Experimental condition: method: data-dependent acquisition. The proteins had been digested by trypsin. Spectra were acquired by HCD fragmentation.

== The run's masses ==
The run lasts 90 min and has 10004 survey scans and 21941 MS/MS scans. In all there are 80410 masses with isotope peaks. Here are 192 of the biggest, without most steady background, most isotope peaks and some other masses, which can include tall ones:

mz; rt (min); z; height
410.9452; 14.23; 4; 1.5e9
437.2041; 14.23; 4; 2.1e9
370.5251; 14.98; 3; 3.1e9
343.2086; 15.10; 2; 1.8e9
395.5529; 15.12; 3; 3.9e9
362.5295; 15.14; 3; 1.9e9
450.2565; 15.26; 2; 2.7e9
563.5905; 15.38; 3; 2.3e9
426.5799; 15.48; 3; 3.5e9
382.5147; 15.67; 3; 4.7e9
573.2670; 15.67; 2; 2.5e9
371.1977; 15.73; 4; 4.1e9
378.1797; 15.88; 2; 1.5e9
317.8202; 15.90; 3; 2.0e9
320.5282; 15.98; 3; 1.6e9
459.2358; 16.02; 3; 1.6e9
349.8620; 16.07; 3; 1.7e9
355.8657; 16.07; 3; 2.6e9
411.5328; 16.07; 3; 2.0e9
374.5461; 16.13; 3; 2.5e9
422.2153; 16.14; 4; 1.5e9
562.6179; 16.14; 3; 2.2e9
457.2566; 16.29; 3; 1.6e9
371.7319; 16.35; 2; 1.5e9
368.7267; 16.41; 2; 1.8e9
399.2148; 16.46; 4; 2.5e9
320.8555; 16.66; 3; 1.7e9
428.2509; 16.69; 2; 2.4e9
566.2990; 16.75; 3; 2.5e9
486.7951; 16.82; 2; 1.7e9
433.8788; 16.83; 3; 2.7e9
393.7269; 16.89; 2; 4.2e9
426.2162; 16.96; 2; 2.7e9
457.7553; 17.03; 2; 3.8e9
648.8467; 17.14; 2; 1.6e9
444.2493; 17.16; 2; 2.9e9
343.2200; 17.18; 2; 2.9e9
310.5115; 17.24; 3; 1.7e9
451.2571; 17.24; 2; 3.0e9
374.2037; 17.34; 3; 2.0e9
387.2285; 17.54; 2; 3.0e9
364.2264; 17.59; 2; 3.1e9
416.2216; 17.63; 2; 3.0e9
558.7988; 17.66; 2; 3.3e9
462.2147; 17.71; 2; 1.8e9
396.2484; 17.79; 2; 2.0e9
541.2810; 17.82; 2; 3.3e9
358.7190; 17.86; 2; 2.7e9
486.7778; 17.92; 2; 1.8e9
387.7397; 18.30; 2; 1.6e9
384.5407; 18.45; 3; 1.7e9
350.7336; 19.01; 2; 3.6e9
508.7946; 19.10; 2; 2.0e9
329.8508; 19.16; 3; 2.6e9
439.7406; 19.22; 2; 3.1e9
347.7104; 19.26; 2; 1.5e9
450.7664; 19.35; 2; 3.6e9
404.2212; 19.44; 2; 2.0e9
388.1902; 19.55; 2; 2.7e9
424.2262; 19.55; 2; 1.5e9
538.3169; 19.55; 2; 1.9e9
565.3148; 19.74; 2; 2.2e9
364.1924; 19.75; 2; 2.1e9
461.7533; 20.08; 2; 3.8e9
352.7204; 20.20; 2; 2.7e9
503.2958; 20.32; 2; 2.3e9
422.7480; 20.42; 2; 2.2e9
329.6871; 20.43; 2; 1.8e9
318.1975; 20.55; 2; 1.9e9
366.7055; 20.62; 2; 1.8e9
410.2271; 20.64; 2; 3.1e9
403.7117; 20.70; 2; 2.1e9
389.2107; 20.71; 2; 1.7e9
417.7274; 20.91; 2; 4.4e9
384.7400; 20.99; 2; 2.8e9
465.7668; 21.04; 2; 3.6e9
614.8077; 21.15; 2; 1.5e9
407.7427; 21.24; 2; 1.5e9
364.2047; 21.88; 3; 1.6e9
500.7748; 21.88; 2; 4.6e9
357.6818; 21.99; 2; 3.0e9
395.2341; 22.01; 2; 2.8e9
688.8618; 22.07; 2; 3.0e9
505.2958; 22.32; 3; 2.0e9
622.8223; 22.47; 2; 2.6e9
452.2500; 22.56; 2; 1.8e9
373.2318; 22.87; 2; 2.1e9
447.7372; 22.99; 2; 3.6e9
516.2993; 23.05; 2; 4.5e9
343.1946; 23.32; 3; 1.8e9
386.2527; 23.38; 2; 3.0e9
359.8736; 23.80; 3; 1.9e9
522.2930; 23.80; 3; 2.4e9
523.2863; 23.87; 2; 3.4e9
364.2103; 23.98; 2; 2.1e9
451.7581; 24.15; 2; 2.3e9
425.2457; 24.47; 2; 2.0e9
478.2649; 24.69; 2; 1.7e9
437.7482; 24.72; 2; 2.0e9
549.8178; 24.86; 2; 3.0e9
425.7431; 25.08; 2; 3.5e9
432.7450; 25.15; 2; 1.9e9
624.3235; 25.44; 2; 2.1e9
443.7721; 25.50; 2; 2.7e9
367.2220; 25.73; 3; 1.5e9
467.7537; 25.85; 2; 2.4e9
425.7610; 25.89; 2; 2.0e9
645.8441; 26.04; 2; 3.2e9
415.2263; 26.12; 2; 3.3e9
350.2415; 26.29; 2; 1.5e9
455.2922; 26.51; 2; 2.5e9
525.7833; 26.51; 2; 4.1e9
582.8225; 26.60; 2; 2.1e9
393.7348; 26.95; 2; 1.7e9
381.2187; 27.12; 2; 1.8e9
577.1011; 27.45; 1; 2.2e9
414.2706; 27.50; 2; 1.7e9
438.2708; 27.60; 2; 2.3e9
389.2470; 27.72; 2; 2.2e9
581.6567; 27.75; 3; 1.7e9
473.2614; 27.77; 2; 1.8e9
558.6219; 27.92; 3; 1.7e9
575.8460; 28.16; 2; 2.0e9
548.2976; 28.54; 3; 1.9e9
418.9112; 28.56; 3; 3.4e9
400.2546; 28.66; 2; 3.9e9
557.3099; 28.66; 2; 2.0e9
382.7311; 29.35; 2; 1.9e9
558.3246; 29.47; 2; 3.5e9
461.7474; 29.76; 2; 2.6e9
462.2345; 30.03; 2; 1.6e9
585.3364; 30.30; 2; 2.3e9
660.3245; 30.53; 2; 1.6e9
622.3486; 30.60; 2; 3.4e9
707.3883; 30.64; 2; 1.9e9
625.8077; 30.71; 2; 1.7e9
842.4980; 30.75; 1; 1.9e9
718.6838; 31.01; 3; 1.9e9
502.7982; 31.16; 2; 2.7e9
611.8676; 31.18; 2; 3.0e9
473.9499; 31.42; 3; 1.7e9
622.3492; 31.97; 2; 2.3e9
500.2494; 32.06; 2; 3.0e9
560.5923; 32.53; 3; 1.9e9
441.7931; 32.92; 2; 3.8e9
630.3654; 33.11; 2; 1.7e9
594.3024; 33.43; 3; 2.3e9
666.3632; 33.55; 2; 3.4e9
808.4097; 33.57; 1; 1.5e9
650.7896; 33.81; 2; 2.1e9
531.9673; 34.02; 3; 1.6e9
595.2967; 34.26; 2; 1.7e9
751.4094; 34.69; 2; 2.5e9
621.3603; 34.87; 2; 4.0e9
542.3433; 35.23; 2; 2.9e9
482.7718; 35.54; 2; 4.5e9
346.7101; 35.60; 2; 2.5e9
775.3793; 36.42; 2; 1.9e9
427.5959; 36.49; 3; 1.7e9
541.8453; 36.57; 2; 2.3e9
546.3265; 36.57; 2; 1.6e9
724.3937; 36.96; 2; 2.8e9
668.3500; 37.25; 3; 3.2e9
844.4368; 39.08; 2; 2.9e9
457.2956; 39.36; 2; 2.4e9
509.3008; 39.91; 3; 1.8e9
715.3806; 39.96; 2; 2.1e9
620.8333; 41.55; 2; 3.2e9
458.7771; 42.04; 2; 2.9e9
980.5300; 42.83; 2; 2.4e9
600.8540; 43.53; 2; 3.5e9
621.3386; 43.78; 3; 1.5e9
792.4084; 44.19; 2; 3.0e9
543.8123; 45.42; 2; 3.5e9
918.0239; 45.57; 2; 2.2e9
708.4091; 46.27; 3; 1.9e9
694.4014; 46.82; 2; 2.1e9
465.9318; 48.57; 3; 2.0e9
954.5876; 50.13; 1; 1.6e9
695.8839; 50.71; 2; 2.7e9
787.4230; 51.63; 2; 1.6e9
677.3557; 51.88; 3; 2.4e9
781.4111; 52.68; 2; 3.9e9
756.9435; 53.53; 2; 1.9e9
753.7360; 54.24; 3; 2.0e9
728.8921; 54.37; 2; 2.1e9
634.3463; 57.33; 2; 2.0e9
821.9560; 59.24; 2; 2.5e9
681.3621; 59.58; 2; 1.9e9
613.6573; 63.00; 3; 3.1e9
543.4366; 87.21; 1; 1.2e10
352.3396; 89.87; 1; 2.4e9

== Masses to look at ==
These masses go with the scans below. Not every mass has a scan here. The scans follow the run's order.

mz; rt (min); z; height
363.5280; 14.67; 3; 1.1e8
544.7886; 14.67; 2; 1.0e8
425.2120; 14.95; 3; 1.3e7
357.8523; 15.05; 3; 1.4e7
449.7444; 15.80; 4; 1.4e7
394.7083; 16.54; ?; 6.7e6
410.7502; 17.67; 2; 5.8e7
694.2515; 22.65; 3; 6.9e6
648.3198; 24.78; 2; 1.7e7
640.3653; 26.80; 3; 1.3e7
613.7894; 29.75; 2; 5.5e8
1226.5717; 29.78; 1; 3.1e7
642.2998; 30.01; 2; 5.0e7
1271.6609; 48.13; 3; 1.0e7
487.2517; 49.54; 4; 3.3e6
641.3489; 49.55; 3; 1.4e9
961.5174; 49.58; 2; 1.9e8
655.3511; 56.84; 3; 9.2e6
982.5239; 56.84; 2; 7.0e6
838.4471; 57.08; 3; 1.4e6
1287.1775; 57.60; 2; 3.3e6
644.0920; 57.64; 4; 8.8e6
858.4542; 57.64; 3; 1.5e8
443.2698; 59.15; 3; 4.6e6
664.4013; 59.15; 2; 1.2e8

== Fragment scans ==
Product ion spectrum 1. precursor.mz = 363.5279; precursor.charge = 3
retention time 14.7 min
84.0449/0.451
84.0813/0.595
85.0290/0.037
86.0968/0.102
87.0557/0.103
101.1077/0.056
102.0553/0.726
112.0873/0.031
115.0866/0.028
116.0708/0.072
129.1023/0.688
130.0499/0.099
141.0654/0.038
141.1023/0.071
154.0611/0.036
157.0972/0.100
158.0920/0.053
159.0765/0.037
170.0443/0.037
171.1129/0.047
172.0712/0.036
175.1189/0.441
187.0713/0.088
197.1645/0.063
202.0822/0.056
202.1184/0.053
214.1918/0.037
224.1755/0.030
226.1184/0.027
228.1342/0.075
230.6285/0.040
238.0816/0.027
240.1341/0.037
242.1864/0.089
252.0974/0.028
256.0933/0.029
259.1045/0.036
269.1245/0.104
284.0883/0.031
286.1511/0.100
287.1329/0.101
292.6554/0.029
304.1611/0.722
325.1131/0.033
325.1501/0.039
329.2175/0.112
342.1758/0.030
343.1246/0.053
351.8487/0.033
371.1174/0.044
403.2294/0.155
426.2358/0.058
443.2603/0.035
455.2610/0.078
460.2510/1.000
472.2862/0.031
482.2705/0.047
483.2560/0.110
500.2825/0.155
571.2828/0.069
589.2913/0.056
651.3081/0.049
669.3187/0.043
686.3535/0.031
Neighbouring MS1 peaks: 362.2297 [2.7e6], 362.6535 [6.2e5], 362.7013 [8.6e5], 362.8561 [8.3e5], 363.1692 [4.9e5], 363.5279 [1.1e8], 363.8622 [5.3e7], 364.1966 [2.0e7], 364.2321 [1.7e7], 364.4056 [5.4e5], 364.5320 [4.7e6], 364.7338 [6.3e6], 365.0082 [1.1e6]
Candidate sequences:
1) KISNGEGVER (confidence 0.99)
Annotation: 84.0449 [imm E-H2O]; 84.0813 [imm K-NH3]; 86.0968 [imm L/I]; 87.0557 [imm N]; 101.1077 [a1]; 102.0553 [imm E]; 112.0873 [imm R-NH3]; 129.1023 [internal GV-CO]; 157.0972 [internal GV]; 158.0920 [y1-NH3]; 159.0765 [internal GE-CO]; 172.0712 [internal NG]; 175.1189 [y1]; 187.0713 [internal GE]; 202.0822 [internal SN]; 202.1184 [y3^2]; 214.1918 [a2]; 224.1755 [b2-H2O]; 230.6285 [y4^2]; 242.1864 [b2]; 259.1045 [internal SNG]; 286.1511 [y2-H2O]; 287.1329 [y2-NH3]; 304.1611 [y2]; 329.2175 [b3]; 403.2294 [y3]; 426.2358 [b4-NH3]; 443.2603 [b4]; 460.2510 [y4]; 472.2862 [a5]; 482.2705 [b5-H2O]; 483.2560 [b5-NH3]; 500.2825 [b5]; 571.2828 [y5-H2O]; 589.2913 [y5]; 669.3187 [b7-NH3]

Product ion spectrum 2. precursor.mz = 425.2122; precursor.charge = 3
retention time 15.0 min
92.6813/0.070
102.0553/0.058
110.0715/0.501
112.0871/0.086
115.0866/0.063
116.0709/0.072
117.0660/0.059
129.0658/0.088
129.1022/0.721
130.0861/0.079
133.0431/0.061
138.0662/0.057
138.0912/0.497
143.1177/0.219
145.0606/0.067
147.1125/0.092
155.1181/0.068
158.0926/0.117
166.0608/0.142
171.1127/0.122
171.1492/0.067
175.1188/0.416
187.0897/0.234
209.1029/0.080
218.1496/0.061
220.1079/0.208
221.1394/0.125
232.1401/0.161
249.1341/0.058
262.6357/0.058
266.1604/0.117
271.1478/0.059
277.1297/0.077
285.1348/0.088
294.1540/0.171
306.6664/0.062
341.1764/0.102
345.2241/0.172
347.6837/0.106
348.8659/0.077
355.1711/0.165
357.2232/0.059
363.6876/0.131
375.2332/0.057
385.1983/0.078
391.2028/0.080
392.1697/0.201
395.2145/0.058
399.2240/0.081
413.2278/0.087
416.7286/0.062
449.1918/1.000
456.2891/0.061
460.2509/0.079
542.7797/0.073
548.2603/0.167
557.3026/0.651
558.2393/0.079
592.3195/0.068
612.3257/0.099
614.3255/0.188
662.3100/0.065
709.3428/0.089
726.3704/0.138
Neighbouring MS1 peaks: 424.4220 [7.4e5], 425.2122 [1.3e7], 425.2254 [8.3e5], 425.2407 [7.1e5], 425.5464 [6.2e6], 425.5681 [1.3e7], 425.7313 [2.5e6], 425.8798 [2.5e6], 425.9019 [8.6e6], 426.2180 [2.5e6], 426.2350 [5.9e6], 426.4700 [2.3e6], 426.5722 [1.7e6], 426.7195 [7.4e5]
Candidate sequences:
1) KFHAGANVGC(cam)GR (confidence 0.98)
Annotation: 110.0715 [imm H]; 112.0871 [imm R-NH3]; 133.0431 [imm C(cam)]; 158.0926 [y1-NH3]; 175.1188 [y1]; 232.1401 [y2]; 262.6357 [b5-NH3^2]; 271.1478 [b5^2]; 306.6664 [b6^2]; 355.1711 [b7-NH3^2]; 363.6876 [b7^2]; 392.1697 [y3]; 395.2145 [b3-H2O]; 413.2278 [b3]; 449.1918 [y4]; 548.2603 [y5]; 612.3257 [b6]; 662.3100 [y6]; 709.3428 [b7-NH3]; 726.3704 [b7]

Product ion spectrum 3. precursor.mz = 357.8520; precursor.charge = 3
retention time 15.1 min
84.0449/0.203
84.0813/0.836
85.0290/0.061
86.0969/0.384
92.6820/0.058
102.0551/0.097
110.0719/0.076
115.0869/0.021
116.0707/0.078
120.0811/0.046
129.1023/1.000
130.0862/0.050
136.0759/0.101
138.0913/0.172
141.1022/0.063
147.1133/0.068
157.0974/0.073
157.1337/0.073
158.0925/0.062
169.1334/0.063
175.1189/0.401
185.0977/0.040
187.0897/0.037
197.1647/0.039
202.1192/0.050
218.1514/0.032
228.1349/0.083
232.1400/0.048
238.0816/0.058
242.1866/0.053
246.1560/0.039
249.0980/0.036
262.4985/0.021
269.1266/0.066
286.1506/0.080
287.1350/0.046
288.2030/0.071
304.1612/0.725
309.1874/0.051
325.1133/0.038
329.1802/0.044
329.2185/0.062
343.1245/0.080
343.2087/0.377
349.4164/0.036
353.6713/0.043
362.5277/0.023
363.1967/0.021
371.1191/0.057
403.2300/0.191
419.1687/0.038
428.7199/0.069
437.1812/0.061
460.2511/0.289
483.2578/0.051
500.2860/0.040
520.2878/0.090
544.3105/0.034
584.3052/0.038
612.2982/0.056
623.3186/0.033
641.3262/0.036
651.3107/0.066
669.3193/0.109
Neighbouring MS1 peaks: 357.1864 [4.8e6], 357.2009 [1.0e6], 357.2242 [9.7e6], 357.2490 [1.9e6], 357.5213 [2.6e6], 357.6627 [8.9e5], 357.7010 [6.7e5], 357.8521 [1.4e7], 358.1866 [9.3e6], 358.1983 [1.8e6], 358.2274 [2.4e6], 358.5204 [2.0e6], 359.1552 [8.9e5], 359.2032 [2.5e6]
Compared with scan 1, this peptide measures about 17.03 Da lighter. Recurring here: that scan's b2, b3, y1, y2, y3, y3^2 and y4. Shifted by that mass: scan 1's b5 to 483.2578.
Candidate sequences:
1) KISN(-nh3)GEGVER (confidence 0.70)
2) something else (confidence 0.30)
Annotation: 84.0449 [imm E-H2O]; 84.0813 [imm K-NH3]; 86.0969 [imm L/I]; 102.0551 [imm E]; 158.0925 [y1-NH3]; 175.1189 [y1]; 202.1192 [y3^2]; 242.1866 [b2]; 286.1506 [y2-H2O]; 287.1350 [y2-NH3]; 304.1612 [y2]; 329.2185 [b3]; 371.1191 [internal SN(-nh3)GE]; 403.2300 [y3]; 460.2511 [y4]; 483.2578 [b5]; 584.3052 [a6]; 612.2982 [b6]; 641.3262 [a7]; 651.3107 [b7-H2O]; 669.3193 [b7]

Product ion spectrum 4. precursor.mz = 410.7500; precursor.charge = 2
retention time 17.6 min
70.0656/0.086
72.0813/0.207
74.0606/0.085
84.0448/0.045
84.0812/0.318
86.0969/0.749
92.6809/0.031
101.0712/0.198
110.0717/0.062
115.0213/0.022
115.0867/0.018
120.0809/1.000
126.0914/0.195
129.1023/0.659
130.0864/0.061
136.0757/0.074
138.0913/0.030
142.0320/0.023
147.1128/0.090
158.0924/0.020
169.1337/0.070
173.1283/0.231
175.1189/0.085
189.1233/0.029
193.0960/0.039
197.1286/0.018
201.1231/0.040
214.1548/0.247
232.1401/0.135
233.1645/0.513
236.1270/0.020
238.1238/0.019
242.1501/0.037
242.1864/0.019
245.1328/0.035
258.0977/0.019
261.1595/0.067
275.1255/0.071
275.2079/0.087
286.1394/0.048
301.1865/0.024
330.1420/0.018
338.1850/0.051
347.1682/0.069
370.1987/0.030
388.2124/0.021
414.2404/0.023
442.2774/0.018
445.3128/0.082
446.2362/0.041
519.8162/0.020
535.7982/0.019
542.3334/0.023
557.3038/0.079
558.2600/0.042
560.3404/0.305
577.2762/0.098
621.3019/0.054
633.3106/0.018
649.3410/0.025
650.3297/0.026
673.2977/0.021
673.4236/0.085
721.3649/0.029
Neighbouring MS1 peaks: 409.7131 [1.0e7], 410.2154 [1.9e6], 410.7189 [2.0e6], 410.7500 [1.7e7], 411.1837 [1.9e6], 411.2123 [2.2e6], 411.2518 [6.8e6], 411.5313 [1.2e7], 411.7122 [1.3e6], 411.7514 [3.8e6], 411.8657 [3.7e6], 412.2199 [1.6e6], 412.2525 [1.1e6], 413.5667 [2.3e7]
Candidate sequences:
1) FIDGLKK (confidence 0.65)
2) FIN(deam)GLKK (confidence 0.10)
3) something else (confidence 0.25)
The fragments do not clearly separate these candidates.
Annotation under the best match: 84.0812 [imm K-NH3]; 86.0969 [imm L/I]; 120.0809 [imm F]; 129.1023 [y1-H2O]; 130.0864 [y1-NH3]; 147.1128 [y1]; 233.1645 [a2]; 242.1864 [internal LK]; 261.1595 [b2]; 275.2079 [y2]; 286.1394 [internal IDG]; 445.3128 [y4]; 542.3334 [y5-H2O]; 560.3404 [y5]; 673.4236 [y6]

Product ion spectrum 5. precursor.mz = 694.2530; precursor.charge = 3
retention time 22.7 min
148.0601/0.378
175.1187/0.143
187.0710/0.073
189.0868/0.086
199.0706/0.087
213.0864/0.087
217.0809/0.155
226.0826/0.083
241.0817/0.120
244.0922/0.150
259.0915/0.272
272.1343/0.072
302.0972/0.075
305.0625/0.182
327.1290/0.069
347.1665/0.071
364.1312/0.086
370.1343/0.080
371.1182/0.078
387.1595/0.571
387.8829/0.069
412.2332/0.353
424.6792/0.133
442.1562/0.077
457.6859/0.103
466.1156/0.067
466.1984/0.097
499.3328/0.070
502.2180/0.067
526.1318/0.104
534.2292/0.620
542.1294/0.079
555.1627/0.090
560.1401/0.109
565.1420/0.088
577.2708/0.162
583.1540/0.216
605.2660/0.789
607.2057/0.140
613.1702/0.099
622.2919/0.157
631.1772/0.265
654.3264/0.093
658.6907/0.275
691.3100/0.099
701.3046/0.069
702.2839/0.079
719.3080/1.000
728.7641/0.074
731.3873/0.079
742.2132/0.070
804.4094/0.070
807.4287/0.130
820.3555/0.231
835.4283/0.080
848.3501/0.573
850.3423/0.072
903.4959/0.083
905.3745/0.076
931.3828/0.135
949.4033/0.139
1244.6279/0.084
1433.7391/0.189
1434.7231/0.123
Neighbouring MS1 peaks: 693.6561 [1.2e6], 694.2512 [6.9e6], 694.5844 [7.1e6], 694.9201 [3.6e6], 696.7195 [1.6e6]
Candidate sequences: unknown

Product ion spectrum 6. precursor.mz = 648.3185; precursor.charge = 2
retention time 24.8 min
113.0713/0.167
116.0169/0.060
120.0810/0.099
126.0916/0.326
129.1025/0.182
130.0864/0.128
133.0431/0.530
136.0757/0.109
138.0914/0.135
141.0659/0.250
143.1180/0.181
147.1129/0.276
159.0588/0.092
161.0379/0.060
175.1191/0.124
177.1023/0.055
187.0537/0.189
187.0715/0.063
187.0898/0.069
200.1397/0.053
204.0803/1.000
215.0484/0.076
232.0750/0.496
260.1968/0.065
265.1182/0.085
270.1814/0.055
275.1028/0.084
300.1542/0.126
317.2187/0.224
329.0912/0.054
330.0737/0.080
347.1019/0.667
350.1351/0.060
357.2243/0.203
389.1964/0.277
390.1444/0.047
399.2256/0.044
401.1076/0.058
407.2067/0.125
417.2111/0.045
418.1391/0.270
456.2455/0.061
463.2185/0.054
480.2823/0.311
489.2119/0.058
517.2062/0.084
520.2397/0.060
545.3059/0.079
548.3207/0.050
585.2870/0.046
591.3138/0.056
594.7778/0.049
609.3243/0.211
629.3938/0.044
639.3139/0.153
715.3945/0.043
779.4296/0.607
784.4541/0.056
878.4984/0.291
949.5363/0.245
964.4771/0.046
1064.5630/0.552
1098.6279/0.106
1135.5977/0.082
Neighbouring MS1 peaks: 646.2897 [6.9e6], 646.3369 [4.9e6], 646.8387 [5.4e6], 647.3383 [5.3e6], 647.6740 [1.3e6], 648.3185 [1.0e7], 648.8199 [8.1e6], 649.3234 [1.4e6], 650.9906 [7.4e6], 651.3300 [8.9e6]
Candidate sequences:
1) C(cam)ADAVK(ac)EYGIK (confidence 0.90)
Annotation: 126.0916 [imm K(ac)-NH3]; 129.1025 [y1-H2O]; 130.0864 [y1-NH3]; 133.0431 [a1]; 136.0757 [imm Y]; 143.1180 [imm K(ac)]; 147.1129 [y1]; 187.0715 [internal AD]; 204.0803 [a2]; 232.0750 [b2]; 260.1968 [y2]; 270.1814 [internal VK(ac)]; 300.1542 [internal K(ac)E]; 317.2187 [y3]; 329.0912 [b3-H2O]; 347.1019 [b3]; 350.1351 [internal EYG]; 390.1444 [a4]; 399.2256 [internal VK(ac)E]; 418.1391 [b4]; 456.2455 [internal DAVK(ac)]; 463.2185 [internal K(ac)EY]; 480.2823 [y4]; 489.2119 [a5]; 517.2062 [b5]; 520.2397 [internal K(ac)EYG]; 591.3138 [y5-H2O]; 609.3243 [y5]; 639.3139 [p-H2O^2]; 779.4296 [y6]; 878.4984 [y7]; 949.5363 [y8]; 1064.5630 [y9]; 1135.5977 [y10]

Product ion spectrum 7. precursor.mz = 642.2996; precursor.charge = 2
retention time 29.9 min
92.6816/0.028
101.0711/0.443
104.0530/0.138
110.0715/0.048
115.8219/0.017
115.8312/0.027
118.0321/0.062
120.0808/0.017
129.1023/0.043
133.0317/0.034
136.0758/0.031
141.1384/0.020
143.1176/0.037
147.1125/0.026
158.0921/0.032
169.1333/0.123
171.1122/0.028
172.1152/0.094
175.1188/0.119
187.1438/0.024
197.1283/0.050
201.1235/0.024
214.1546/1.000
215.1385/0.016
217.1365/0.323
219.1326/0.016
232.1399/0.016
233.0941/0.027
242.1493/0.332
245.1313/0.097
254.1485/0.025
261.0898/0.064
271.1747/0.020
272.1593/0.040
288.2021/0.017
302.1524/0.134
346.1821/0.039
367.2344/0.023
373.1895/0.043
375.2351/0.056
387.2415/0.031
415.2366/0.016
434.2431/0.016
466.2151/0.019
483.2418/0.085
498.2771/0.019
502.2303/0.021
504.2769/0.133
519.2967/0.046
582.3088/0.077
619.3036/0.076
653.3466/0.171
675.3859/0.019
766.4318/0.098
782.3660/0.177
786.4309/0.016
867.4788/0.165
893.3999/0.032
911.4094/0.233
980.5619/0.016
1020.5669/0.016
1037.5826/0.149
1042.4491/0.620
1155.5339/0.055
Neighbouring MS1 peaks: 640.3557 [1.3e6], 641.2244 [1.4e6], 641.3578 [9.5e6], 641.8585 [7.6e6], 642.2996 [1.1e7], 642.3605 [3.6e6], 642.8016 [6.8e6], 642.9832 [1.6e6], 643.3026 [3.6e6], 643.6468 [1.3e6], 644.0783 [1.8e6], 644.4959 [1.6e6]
Candidate sequences:
1) (cam)-ALMEYDESLR (confidence 0.85)
2) something else (confidence 0.15)
Annotation: 101.0711 [a1]; 104.0530 [imm M]; 136.0758 [imm Y]; 158.0921 [y1-NH3]; 175.1188 [y1]; 201.1235 [internal SL]; 214.1546 [a2]; 217.1365 [internal LM-CO]; 233.0941 [internal ME-CO]; 242.1493 [b2]; 245.1313 [internal LM]; 261.0898 [internal ME]; 271.1747 [y2-NH3]; 288.2021 [y2]; 373.1895 [b3]; 375.2351 [y3]; 502.2303 [b4]; 504.2769 [y4]; 619.3036 [y5]; 782.3660 [y6]; 893.3999 [y7-H2O]; 911.4094 [y7]; 1042.4491 [y8]; 1155.5339 [y9]

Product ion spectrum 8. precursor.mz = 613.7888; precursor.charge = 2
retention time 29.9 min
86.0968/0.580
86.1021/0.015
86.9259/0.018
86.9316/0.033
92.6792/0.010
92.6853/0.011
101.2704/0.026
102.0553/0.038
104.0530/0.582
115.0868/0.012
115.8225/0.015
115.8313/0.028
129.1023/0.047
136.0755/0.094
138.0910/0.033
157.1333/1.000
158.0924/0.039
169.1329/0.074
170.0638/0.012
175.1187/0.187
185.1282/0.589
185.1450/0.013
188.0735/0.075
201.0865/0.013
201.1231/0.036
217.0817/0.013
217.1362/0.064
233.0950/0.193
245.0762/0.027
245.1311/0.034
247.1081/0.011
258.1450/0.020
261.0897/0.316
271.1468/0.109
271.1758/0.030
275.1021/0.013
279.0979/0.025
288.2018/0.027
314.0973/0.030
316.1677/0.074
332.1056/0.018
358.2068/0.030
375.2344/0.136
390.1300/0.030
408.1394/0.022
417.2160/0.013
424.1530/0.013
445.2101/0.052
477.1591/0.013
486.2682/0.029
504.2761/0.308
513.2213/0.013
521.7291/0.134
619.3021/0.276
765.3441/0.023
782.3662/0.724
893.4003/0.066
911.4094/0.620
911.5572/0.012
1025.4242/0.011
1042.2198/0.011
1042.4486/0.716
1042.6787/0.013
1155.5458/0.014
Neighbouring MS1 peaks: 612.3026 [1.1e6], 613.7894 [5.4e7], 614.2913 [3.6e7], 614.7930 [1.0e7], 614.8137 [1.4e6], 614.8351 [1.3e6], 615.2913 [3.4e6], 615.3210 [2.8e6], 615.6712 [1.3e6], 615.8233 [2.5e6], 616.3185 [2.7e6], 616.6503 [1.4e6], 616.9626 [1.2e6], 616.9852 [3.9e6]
Against scan 7, the neutral mass is about 57.02 Da lighter. The peaks in common include that scan's y1, y2, y3, y4, y5, y6, y7 and y8. Shifted by that mass: that scan's b2 to 185.1282, b3 to 316.1677, b4 to 445.2101.
Candidate sequences:
1) ALMEYDESLR (confidence 0.99)
Annotation: 86.0968 [imm L/I]; 102.0553 [imm E]; 104.0530 [imm M]; 136.0755 [imm Y]; 157.1333 [a2]; 158.0924 [y1-NH3]; 175.1187 [y1]; 185.1282 [b2]; 201.1231 [internal SL]; 217.0817 [internal ES]; 217.1362 [internal LM-CO]; 233.0950 [internal ME-CO]; 245.0762 [internal DE]; 245.1311 [internal LM]; 261.0897 [internal ME]; 271.1758 [y2-NH3]; 279.0979 [internal YD]; 288.2018 [y2]; 314.0973 [internal DES-H2O]; 316.1677 [b3]; 332.1056 [internal DES]; 358.2068 [y3-NH3]; 375.2344 [y3]; 390.1300 [internal EYD-H2O]; 408.1394 [internal EYD]; 417.2160 [a4]; 424.1530 [internal MEY]; 445.2101 [b4]; 486.2682 [y4-H2O]; 504.2761 [y4]; 521.7291 [y8^2]; 619.3021 [y5]; 765.3441 [y6-NH3]; 782.3662 [y6]; 893.4003 [y7-H2O]; 911.4094 [y7]; 1025.4242 [y8-NH3]; 1042.4486 [y8]

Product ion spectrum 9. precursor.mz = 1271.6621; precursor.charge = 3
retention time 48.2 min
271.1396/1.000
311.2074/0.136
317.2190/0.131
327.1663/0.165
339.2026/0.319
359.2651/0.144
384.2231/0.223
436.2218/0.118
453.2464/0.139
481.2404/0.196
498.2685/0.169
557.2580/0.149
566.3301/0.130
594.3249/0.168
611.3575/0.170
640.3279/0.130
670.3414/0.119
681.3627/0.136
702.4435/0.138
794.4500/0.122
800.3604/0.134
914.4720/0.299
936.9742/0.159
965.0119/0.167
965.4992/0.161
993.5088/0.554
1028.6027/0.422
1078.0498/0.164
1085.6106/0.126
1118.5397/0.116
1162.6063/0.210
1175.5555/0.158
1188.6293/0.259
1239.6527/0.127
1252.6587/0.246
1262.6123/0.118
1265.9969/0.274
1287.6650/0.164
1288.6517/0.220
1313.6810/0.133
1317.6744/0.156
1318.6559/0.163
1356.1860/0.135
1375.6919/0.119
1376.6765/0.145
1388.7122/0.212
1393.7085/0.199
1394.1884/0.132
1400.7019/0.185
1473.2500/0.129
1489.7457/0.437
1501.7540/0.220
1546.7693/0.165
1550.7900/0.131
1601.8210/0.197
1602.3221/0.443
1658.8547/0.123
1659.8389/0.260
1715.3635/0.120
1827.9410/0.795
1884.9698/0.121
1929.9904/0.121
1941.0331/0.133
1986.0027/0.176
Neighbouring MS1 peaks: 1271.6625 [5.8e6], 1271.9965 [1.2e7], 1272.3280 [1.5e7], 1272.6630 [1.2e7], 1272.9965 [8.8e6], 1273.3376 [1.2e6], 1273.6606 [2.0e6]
Candidate sequences:
1) GNVINLSLGFSHPVDH(cam)QLPAGITAEC(cam)PTQTEIVLK (confidence 0.70)
2) something else (confidence 0.30)
Annotation: 271.1396 [b3]; 327.1663 [internal PTQ]; 339.2026 [internal QLP]; 359.2651 [y3]; 384.2231 [b4]; 481.2404 [b5-NH3]; 498.2685 [b5]; 557.2580 [internal PTQTE]; 594.3249 [b6-NH3]; 611.3575 [b6]; 670.3414 [internal PTQTEI]; 681.3627 [b7-NH3]; 702.4435 [y6]; 794.4500 [b8-NH3]; 914.4720 [y17^2]; 936.9742 [b17^2]; 993.5088 [b18^2]; 1028.6027 [y9]; 1162.6063 [b22^2]; 1188.6293 [y10]; 1239.6527 [b12]; 1252.6587 [y34^3]; 1265.9969 [p-NH3^3]; 1287.6650 [y23^2]; 1317.6744 [y11]; 1356.1860 [y24^2]; 1388.7122 [y12]; 1473.2500 [y26^2]; 1489.7457 [y13]; 1501.7540 [y27^2]; 1550.7900 [b15]; 1601.8210 [y29^2]; 1602.3221 [y29^2 iso1]; 1659.8389 [y15]; 1715.3635 [y31^2]; 1827.9410 [y17]; 1941.0331 [y18]; 1986.0027 [b18]

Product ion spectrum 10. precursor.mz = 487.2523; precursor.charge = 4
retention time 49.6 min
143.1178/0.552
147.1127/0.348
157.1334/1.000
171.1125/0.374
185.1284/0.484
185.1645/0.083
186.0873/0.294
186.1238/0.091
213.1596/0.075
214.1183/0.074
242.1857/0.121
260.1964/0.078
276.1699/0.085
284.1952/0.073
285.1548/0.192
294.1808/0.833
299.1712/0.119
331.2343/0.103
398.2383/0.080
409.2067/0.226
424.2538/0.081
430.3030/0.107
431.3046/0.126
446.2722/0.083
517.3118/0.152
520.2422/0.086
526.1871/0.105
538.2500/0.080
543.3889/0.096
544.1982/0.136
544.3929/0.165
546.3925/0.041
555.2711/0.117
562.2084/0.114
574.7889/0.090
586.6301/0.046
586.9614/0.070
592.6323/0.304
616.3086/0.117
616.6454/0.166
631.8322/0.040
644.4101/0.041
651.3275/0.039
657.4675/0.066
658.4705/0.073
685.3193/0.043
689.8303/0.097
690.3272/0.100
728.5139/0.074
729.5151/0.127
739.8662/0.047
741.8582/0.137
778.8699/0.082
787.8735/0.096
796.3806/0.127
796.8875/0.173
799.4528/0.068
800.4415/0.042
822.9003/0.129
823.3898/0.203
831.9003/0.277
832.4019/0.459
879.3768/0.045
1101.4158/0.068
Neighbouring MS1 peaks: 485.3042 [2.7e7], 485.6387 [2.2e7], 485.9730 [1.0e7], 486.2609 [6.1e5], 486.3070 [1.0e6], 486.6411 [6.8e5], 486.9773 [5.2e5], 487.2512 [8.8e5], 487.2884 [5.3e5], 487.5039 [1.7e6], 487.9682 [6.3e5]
Candidate sequences:
1) VAIANVLKEEGFIEDFK with an aluminium ion in place of three protons (+23.958 Da); the site is not settled (confidence 0.90)
Annotation: 143.1178 [a2]; 147.1127 [y1]; 171.1125 [b2]; 276.1699 [y2-H2O]; 284.1952 [b3]; 285.1548 [internal ANV]; 294.1808 [y2]; 299.1712 [internal IAN]; 398.2383 [internal IANV]; 409.2067 [y3]; 520.2422 [y4-H2O]; 538.2500 [y4]; 592.6323 [y15^3]; 616.3086 [y16^3]; 616.6454 [y16^3 iso1]; 651.3275 [y5]; 689.8303 [y11^2]; 690.3272 [y11^2 iso1]; 787.8735 [y13-NH3^2]; 796.3806 [y13^2]; 796.8875 [y13^2 iso1]; 822.9003 [y14-H2O^2]; 823.3898 [y14-NH3^2]; 831.9003 [y14^2]; 832.4019 [y14^2 iso1]

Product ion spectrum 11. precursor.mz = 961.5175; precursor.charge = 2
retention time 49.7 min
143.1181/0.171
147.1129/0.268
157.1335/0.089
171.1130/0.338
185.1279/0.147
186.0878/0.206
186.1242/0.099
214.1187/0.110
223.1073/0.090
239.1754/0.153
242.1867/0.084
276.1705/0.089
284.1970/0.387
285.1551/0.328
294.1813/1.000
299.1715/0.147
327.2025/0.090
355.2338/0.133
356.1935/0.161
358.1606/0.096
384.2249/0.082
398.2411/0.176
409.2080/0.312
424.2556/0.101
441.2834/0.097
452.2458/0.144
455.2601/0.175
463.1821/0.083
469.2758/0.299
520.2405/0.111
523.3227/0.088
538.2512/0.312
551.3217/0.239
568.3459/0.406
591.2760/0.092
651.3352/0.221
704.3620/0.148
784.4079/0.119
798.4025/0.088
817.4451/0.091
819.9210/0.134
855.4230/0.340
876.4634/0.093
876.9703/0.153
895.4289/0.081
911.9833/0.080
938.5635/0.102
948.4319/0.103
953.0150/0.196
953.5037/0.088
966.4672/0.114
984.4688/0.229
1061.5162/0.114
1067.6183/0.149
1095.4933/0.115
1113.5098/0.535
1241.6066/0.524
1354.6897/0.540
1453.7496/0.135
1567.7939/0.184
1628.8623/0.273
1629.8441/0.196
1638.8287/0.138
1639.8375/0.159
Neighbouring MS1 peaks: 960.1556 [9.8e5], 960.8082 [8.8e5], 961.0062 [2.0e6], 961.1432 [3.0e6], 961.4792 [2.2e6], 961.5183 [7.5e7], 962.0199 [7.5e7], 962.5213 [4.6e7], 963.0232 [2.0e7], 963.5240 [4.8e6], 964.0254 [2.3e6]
Relative to scan 10, this peptide measures about 23.96 Da lighter. Recurring here: that scan's b2, b3, y1, y2, y3, y4 and y5. Shifted by that mass, divided by the ion's charge: scan 10's y13^2 to 784.4079, y14^2 to 819.9210.
Candidate sequences:
1) VAIANVLKEEGFIEDFK (confidence 0.99)
Annotation: 143.1181 [a2]; 147.1129 [y1]; 157.1335 [internal AI-CO]; 171.1130 [b2]; 185.1279 [internal AI]; 186.0878 [internal AN]; 186.1242 [internal NV-CO]; 214.1187 [internal NV]; 242.1867 [internal LK]; 276.1705 [y2-H2O]; 284.1970 [b3]; 285.1551 [internal ANV]; 294.1813 [y2]; 299.1715 [internal IAN]; 327.2025 [internal NVL]; 355.2338 [b4]; 358.1606 [internal IED]; 398.2411 [internal IANV]; 409.2080 [y3]; 441.2834 [a5]; 452.2458 [b5-NH3]; 463.1821 [internal EEGF]; 469.2758 [b5]; 520.2405 [y4-H2O]; 538.2512 [y4]; 551.3217 [b6-NH3]; 568.3459 [b6]; 651.3352 [y5]; 784.4079 [y13^2]; 798.4025 [y6]; 819.9210 [y14^2]; 855.4230 [y7]; 876.4634 [y15^2]; 876.9703 [y15^2 iso1]; 911.9833 [y16^2]; 938.5635 [b9]; 984.4688 [y8]; 1067.6183 [b10]; 1095.4933 [y9-H2O]; 1113.5098 [y9]; 1241.6066 [y10]; 1354.6897 [y11]; 1453.7496 [y12]; 1567.7939 [y13]; 1628.8623 [b15]; 1638.8287 [y14]; 1639.8375 [y14 iso1]

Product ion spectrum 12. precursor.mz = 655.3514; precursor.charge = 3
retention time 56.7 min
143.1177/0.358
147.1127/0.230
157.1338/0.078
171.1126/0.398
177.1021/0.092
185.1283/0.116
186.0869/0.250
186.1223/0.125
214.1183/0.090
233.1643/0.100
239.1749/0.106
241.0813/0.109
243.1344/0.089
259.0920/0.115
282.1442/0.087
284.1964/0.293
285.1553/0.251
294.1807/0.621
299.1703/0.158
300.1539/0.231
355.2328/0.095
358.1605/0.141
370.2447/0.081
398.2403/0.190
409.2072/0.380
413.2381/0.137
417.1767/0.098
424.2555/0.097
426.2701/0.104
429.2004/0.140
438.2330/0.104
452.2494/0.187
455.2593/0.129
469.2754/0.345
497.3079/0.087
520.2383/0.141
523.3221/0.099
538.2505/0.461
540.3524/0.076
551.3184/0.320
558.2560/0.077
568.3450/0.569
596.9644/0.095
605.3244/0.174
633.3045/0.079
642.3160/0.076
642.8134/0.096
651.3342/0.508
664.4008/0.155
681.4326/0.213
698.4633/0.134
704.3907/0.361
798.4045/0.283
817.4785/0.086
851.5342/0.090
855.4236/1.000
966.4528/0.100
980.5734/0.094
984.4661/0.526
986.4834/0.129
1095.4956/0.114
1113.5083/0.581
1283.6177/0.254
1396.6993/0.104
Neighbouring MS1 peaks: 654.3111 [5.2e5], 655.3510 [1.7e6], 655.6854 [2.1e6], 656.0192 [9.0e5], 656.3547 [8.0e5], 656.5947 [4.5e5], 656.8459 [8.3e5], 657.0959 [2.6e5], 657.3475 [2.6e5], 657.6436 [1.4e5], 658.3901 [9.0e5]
Against scan 11, the neutral mass is about 42.01 Da heavier. Shared peaks include that scan's y2, y3, y4, y5, y6, y7, y8 and y9. Moved by the same mass: that scan's b9 to 980.5734, y10 to 1283.6177, y11 to 1396.6993.
Candidate sequences:
1) VAIANVLK(ac)EEGFIEDFK (confidence 0.90)
Annotation: 143.1177 [a2]; 147.1127 [y1]; 157.1338 [internal AI-CO]; 171.1126 [b2]; 185.1283 [internal AI]; 186.0869 [internal AN]; 186.1223 [internal NV-CO]; 214.1183 [internal NV]; 241.0813 [internal EE-H2O]; 243.1344 [internal IE]; 259.0920 [internal EE]; 282.1442 [internal K(ac)E-H2O]; 284.1964 [b3]; 285.1553 [internal ANV]; 294.1807 [y2]; 299.1703 [internal IAN]; 300.1539 [internal K(ac)E]; 355.2328 [b4]; 358.1605 [internal IED]; 398.2403 [internal IANV]; 409.2072 [y3]; 413.2381 [internal LK(ac)E]; 426.2701 [b8^2]; 429.2004 [internal K(ac)EE]; 452.2494 [b5-NH3]; 469.2754 [b5]; 497.3079 [internal NVLK(ac)]; 520.2383 [y4-H2O]; 538.2505 [y4]; 540.3524 [a6]; 551.3184 [b6-NH3]; 568.3450 [b6]; 633.3045 [y10-H2O^2]; 642.3160 [y10^2]; 642.8134 [y10^2 iso1]; 651.3342 [y5]; 664.4008 [b7-NH3]; 681.4326 [b7]; 798.4045 [y6]; 851.5342 [b8]; 855.4236 [y7]; 966.4528 [y8-H2O]; 980.5734 [b9]; 984.4661 [y8]; 1095.4956 [y9-H2O]; 1113.5083 [y9]; 1283.6177 [y10]; 1396.6993 [y11]

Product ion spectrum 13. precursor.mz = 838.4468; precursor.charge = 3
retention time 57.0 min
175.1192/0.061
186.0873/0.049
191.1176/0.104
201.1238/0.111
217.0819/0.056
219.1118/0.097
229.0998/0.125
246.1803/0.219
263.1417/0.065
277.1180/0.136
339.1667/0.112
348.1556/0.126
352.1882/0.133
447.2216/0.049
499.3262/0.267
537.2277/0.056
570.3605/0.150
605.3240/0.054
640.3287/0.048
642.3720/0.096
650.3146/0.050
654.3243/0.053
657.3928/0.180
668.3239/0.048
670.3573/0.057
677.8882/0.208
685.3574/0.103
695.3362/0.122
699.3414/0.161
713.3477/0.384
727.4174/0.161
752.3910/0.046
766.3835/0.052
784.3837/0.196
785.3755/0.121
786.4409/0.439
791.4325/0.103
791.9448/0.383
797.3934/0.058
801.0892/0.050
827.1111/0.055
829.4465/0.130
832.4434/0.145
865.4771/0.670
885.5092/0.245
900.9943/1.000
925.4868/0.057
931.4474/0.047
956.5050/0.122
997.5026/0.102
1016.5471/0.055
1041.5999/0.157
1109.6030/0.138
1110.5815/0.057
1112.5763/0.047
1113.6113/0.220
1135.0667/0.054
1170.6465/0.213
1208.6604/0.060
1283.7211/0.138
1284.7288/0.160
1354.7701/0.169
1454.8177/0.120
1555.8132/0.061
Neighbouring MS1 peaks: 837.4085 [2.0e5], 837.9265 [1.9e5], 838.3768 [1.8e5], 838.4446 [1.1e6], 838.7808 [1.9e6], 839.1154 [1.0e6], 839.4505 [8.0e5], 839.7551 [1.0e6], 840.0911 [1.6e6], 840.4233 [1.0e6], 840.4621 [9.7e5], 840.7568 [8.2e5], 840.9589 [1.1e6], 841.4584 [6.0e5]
Candidate sequences:
1) SGKSELE(-h2o)AFEVALENVRPTVEVK (confidence 0.30)
2) SGKSE(-h2o)LEAFEVALENVRPTVEVK (confidence 0.05)
3) something else (confidence 0.65)
The doubt is over which residue is modified.
Annotation under the best match: 191.1176 [internal AF-CO]; 201.1238 [internal TV]; 217.0819 [internal SE]; 219.1118 [internal AF]; 246.1803 [y2]; 277.1180 [internal FE]; 348.1556 [internal AFE]; 447.2216 [internal AFEV]; 642.3720 [y11^2]; 677.8882 [y12^2]; 695.3362 [b7-H2O]; 713.3477 [b7]; 727.4174 [y13^2]; 766.3835 [b8-H2O]; 784.3837 [b8]; 785.3755 [b15-NH3^2]; 791.9448 [y14^2]; 832.4434 [p-H2O^3]; 865.4771 [y15^2]; 900.9943 [y16^2]; 931.4474 [b9]; 956.5050 [y17^2]; 1041.5999 [y9]; 1112.5763 [y20-NH3^2]; 1170.6465 [y10]; 1283.7211 [y11]; 1284.7288 [y11 iso1]; 1354.7701 [y12]

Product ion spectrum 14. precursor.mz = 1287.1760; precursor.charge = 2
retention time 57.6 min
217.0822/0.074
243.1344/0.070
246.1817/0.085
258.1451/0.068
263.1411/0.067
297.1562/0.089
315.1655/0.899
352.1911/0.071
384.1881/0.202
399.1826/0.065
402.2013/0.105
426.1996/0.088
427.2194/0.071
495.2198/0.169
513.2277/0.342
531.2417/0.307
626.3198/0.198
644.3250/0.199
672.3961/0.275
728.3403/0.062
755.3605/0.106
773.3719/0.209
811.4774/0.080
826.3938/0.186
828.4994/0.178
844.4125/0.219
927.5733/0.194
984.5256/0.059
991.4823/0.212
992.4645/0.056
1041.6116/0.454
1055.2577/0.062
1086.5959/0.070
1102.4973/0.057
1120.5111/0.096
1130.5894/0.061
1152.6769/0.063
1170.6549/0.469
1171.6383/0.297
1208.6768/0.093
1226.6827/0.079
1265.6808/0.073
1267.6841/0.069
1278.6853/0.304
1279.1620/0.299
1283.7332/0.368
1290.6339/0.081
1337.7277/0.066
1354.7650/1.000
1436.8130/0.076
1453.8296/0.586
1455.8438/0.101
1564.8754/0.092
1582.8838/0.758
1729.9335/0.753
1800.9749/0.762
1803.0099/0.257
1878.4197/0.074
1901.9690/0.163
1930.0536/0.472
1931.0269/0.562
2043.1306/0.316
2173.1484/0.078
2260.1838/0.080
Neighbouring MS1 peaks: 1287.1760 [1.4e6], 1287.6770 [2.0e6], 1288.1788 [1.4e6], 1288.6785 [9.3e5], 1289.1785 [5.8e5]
Candidate sequences:
1) SGK(ac)SELEAFEVALENVRPTVEVK (confidence 0.90)
Annotation: 217.0822 [internal SE]; 243.1344 [internal EL]; 246.1817 [y2]; 258.1451 [internal K(ac)S]; 297.1562 [b3-H2O]; 315.1655 [b3]; 384.1881 [b4-H2O]; 402.2013 [b4]; 427.2194 [internal PTVE]; 513.2277 [b5-H2O]; 531.2417 [b5]; 626.3198 [b6-H2O]; 644.3250 [b6]; 672.3961 [y6]; 755.3605 [b7-H2O]; 773.3719 [b7]; 811.4774 [y7-NH3]; 826.3938 [b8-H2O]; 828.4994 [y7]; 844.4125 [b8]; 927.5733 [y8]; 991.4823 [b9]; 1041.6116 [y9]; 1086.5959 [y19^2]; 1102.4973 [b10-H2O]; 1120.5111 [b10]; 1170.6549 [y10]; 1278.6853 [p-NH3^2]; 1283.7332 [y11]; 1290.6339 [b12]; 1337.7277 [y12-NH3]; 1354.7650 [y12]; 1436.8130 [y13-NH3]; 1453.8296 [y13]; 1564.8754 [y14-H2O]; 1582.8838 [y14]; 1729.9335 [y15]; 1800.9749 [y16]; 1901.9690 [b17]; 1930.0536 [y17]; 2043.1306 [y18]

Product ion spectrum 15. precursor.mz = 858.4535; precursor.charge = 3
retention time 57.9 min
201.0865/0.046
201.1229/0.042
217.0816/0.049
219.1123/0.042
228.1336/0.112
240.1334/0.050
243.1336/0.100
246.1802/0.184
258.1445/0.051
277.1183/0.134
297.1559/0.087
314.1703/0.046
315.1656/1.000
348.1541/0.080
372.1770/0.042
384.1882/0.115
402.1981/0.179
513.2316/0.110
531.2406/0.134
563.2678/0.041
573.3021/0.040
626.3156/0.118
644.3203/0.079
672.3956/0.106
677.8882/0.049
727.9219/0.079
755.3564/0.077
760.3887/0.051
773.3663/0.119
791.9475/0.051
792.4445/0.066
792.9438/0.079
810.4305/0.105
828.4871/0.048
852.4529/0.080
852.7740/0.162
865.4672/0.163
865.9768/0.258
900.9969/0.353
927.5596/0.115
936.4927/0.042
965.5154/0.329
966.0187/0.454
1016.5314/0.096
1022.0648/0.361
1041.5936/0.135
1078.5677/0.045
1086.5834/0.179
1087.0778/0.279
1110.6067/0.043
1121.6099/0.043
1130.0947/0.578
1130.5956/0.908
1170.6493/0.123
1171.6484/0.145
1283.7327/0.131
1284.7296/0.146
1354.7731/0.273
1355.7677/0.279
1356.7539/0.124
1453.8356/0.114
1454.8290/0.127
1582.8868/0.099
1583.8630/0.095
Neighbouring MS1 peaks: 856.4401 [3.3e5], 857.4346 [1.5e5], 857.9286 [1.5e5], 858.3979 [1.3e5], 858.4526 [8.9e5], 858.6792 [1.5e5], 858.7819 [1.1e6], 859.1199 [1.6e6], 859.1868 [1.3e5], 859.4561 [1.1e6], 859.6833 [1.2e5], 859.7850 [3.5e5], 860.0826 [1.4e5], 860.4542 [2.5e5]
Same neutral mass as scan 14, in a different charge state and at about the same time. The peaks in common include that scan's y8, y9, y10, y11, y12, y13, y14 and y19^2.
Candidate sequences:
1) SGK(ac)SELEAFEVALENVRPTVEVK (confidence 0.85)
2) something else (confidence 0.15)
Annotation: 201.0865 [internal EA]; 201.1229 [internal TV]; 217.0816 [internal SE]; 219.1123 [internal AF]; 228.1336 [internal GK(ac)]; 240.1334 [internal K(ac)S-H2O]; 243.1336 [internal EL]; 246.1802 [y2]; 258.1445 [internal K(ac)S]; 277.1183 [internal FE]; 297.1559 [b3-H2O]; 314.1703 [internal LEA]; 315.1656 [b3]; 348.1541 [internal EAF]; 372.1770 [internal ELE]; 384.1882 [b4-H2O]; 402.1981 [b4]; 513.2316 [b5-H2O]; 531.2406 [b5]; 626.3156 [b6-H2O]; 644.3203 [b6]; 672.3956 [y6]; 677.8882 [y12^2]; 755.3564 [b7-H2O]; 773.3663 [b7]; 791.9475 [y14^2]; 792.4445 [y14^2 iso1]; 792.9438 [y14^2 iso2]; 810.4305 [y21^3]; 828.4871 [y7]; 852.4529 [p-H2O^3]; 852.7740 [p-NH3^3]; 865.4672 [y15^2]; 900.9969 [y16^2]; 927.5596 [y8]; 965.5154 [y17^2]; 966.0187 [y17^2 iso1]; 1022.0648 [y18^2]; 1041.5936 [y9]; 1086.5834 [y19^2]; 1087.0778 [y19^2 iso1]; 1130.0947 [y20^2]; 1130.5956 [y20^2 iso1]; 1170.6493 [y10]; 1171.6484 [y10 iso1]; 1283.7327 [y11]; 1284.7296 [y11 iso1]; 1354.7731 [y12]; 1355.7677 [y12 iso1]; 1453.8356 [y13]; 1454.8290 [y13 iso1]; 1582.8868 [y14]

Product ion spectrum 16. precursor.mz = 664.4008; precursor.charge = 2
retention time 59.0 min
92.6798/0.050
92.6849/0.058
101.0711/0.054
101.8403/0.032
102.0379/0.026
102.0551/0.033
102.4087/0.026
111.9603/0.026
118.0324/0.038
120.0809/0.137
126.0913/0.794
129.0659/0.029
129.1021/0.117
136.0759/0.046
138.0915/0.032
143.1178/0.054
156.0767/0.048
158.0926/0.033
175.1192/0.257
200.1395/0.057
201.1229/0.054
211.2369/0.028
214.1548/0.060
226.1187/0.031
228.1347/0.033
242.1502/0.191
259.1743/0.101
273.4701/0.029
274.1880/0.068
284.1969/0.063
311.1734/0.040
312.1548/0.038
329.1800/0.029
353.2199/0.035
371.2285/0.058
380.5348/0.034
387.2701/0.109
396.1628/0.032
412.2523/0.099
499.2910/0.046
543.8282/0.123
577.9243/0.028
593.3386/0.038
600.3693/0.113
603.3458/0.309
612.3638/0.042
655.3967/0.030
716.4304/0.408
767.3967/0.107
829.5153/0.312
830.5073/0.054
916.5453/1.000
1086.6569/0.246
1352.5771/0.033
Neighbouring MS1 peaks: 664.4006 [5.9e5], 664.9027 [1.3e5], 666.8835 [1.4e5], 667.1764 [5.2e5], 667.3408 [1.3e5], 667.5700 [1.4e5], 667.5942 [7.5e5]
Candidate sequences:
1) GALK(ac)SILSELVR (confidence 0.90)
Annotation: 101.0711 [a2]; 102.0551 [imm E]; 126.0913 [imm K(ac)-NH3]; 129.0659 [b2]; 143.1178 [imm K(ac)]; 158.0926 [y1-NH3]; 175.1192 [y1]; 201.1229 [internal SI]; 214.1548 [a3]; 242.1502 [b3]; 274.1880 [y2]; 284.1969 [internal LK(ac)]; 353.2199 [internal LK(ac)S-H2O]; 371.2285 [internal LK(ac)S]; 387.2701 [y3]; 412.2523 [b4]; 499.2910 [b5]; 543.8282 [y9^2]; 600.3693 [y10^2]; 603.3458 [y5]; 612.3638 [b6]; 655.3967 [p-H2O^2]; 716.4304 [y6]; 829.5153 [y7]; 916.5453 [y8]; 1086.6569 [y9]

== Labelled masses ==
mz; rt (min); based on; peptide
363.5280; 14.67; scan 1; KISNGEGVER
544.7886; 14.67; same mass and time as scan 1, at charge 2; KISNGEGVER
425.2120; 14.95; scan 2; KFHAGANVGC(cam)GR
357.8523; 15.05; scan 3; KISN(-nh3)GEGVER (uncertain)
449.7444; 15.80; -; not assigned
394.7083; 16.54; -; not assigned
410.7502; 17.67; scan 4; FIDGLKK (uncertain)
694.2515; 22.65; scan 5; not assigned
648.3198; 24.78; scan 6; C(cam)ADAVK(ac)EYGIK
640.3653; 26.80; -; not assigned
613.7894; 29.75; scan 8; ALMEYDESLR
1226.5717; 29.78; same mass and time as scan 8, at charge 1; ALMEYDESLR
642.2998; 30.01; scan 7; (cam)-ALMEYDESLR
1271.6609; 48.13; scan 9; GNVINLSLGFSHPVDH(cam)QLPAGITAEC(cam)PTQTEIVLK (uncertain)
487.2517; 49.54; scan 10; VAIANVLKEEGFIEDFK with an aluminium ion in place of three protons (+23.958 Da); the site is not settled
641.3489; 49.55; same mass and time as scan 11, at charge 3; VAIANVLKEEGFIEDFK
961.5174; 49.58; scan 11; VAIANVLKEEGFIEDFK
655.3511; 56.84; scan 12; VAIANVLK(ac)EEGFIEDFK
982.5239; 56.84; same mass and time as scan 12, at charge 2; VAIANVLK(ac)EEGFIEDFK
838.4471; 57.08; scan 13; SGKSELE(-h2o)AFEVALENVRPTVEVK (only a guess)
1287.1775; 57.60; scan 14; SGK(ac)SELEAFEVALENVRPTVEVK
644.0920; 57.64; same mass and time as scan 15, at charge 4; SGK(ac)SELEAFEVALENVRPTVEVK
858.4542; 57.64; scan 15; SGK(ac)SELEAFEVALENVRPTVEVK
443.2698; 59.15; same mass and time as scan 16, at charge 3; GALK(ac)SILSELVR
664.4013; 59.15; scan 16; GALK(ac)SILSELVR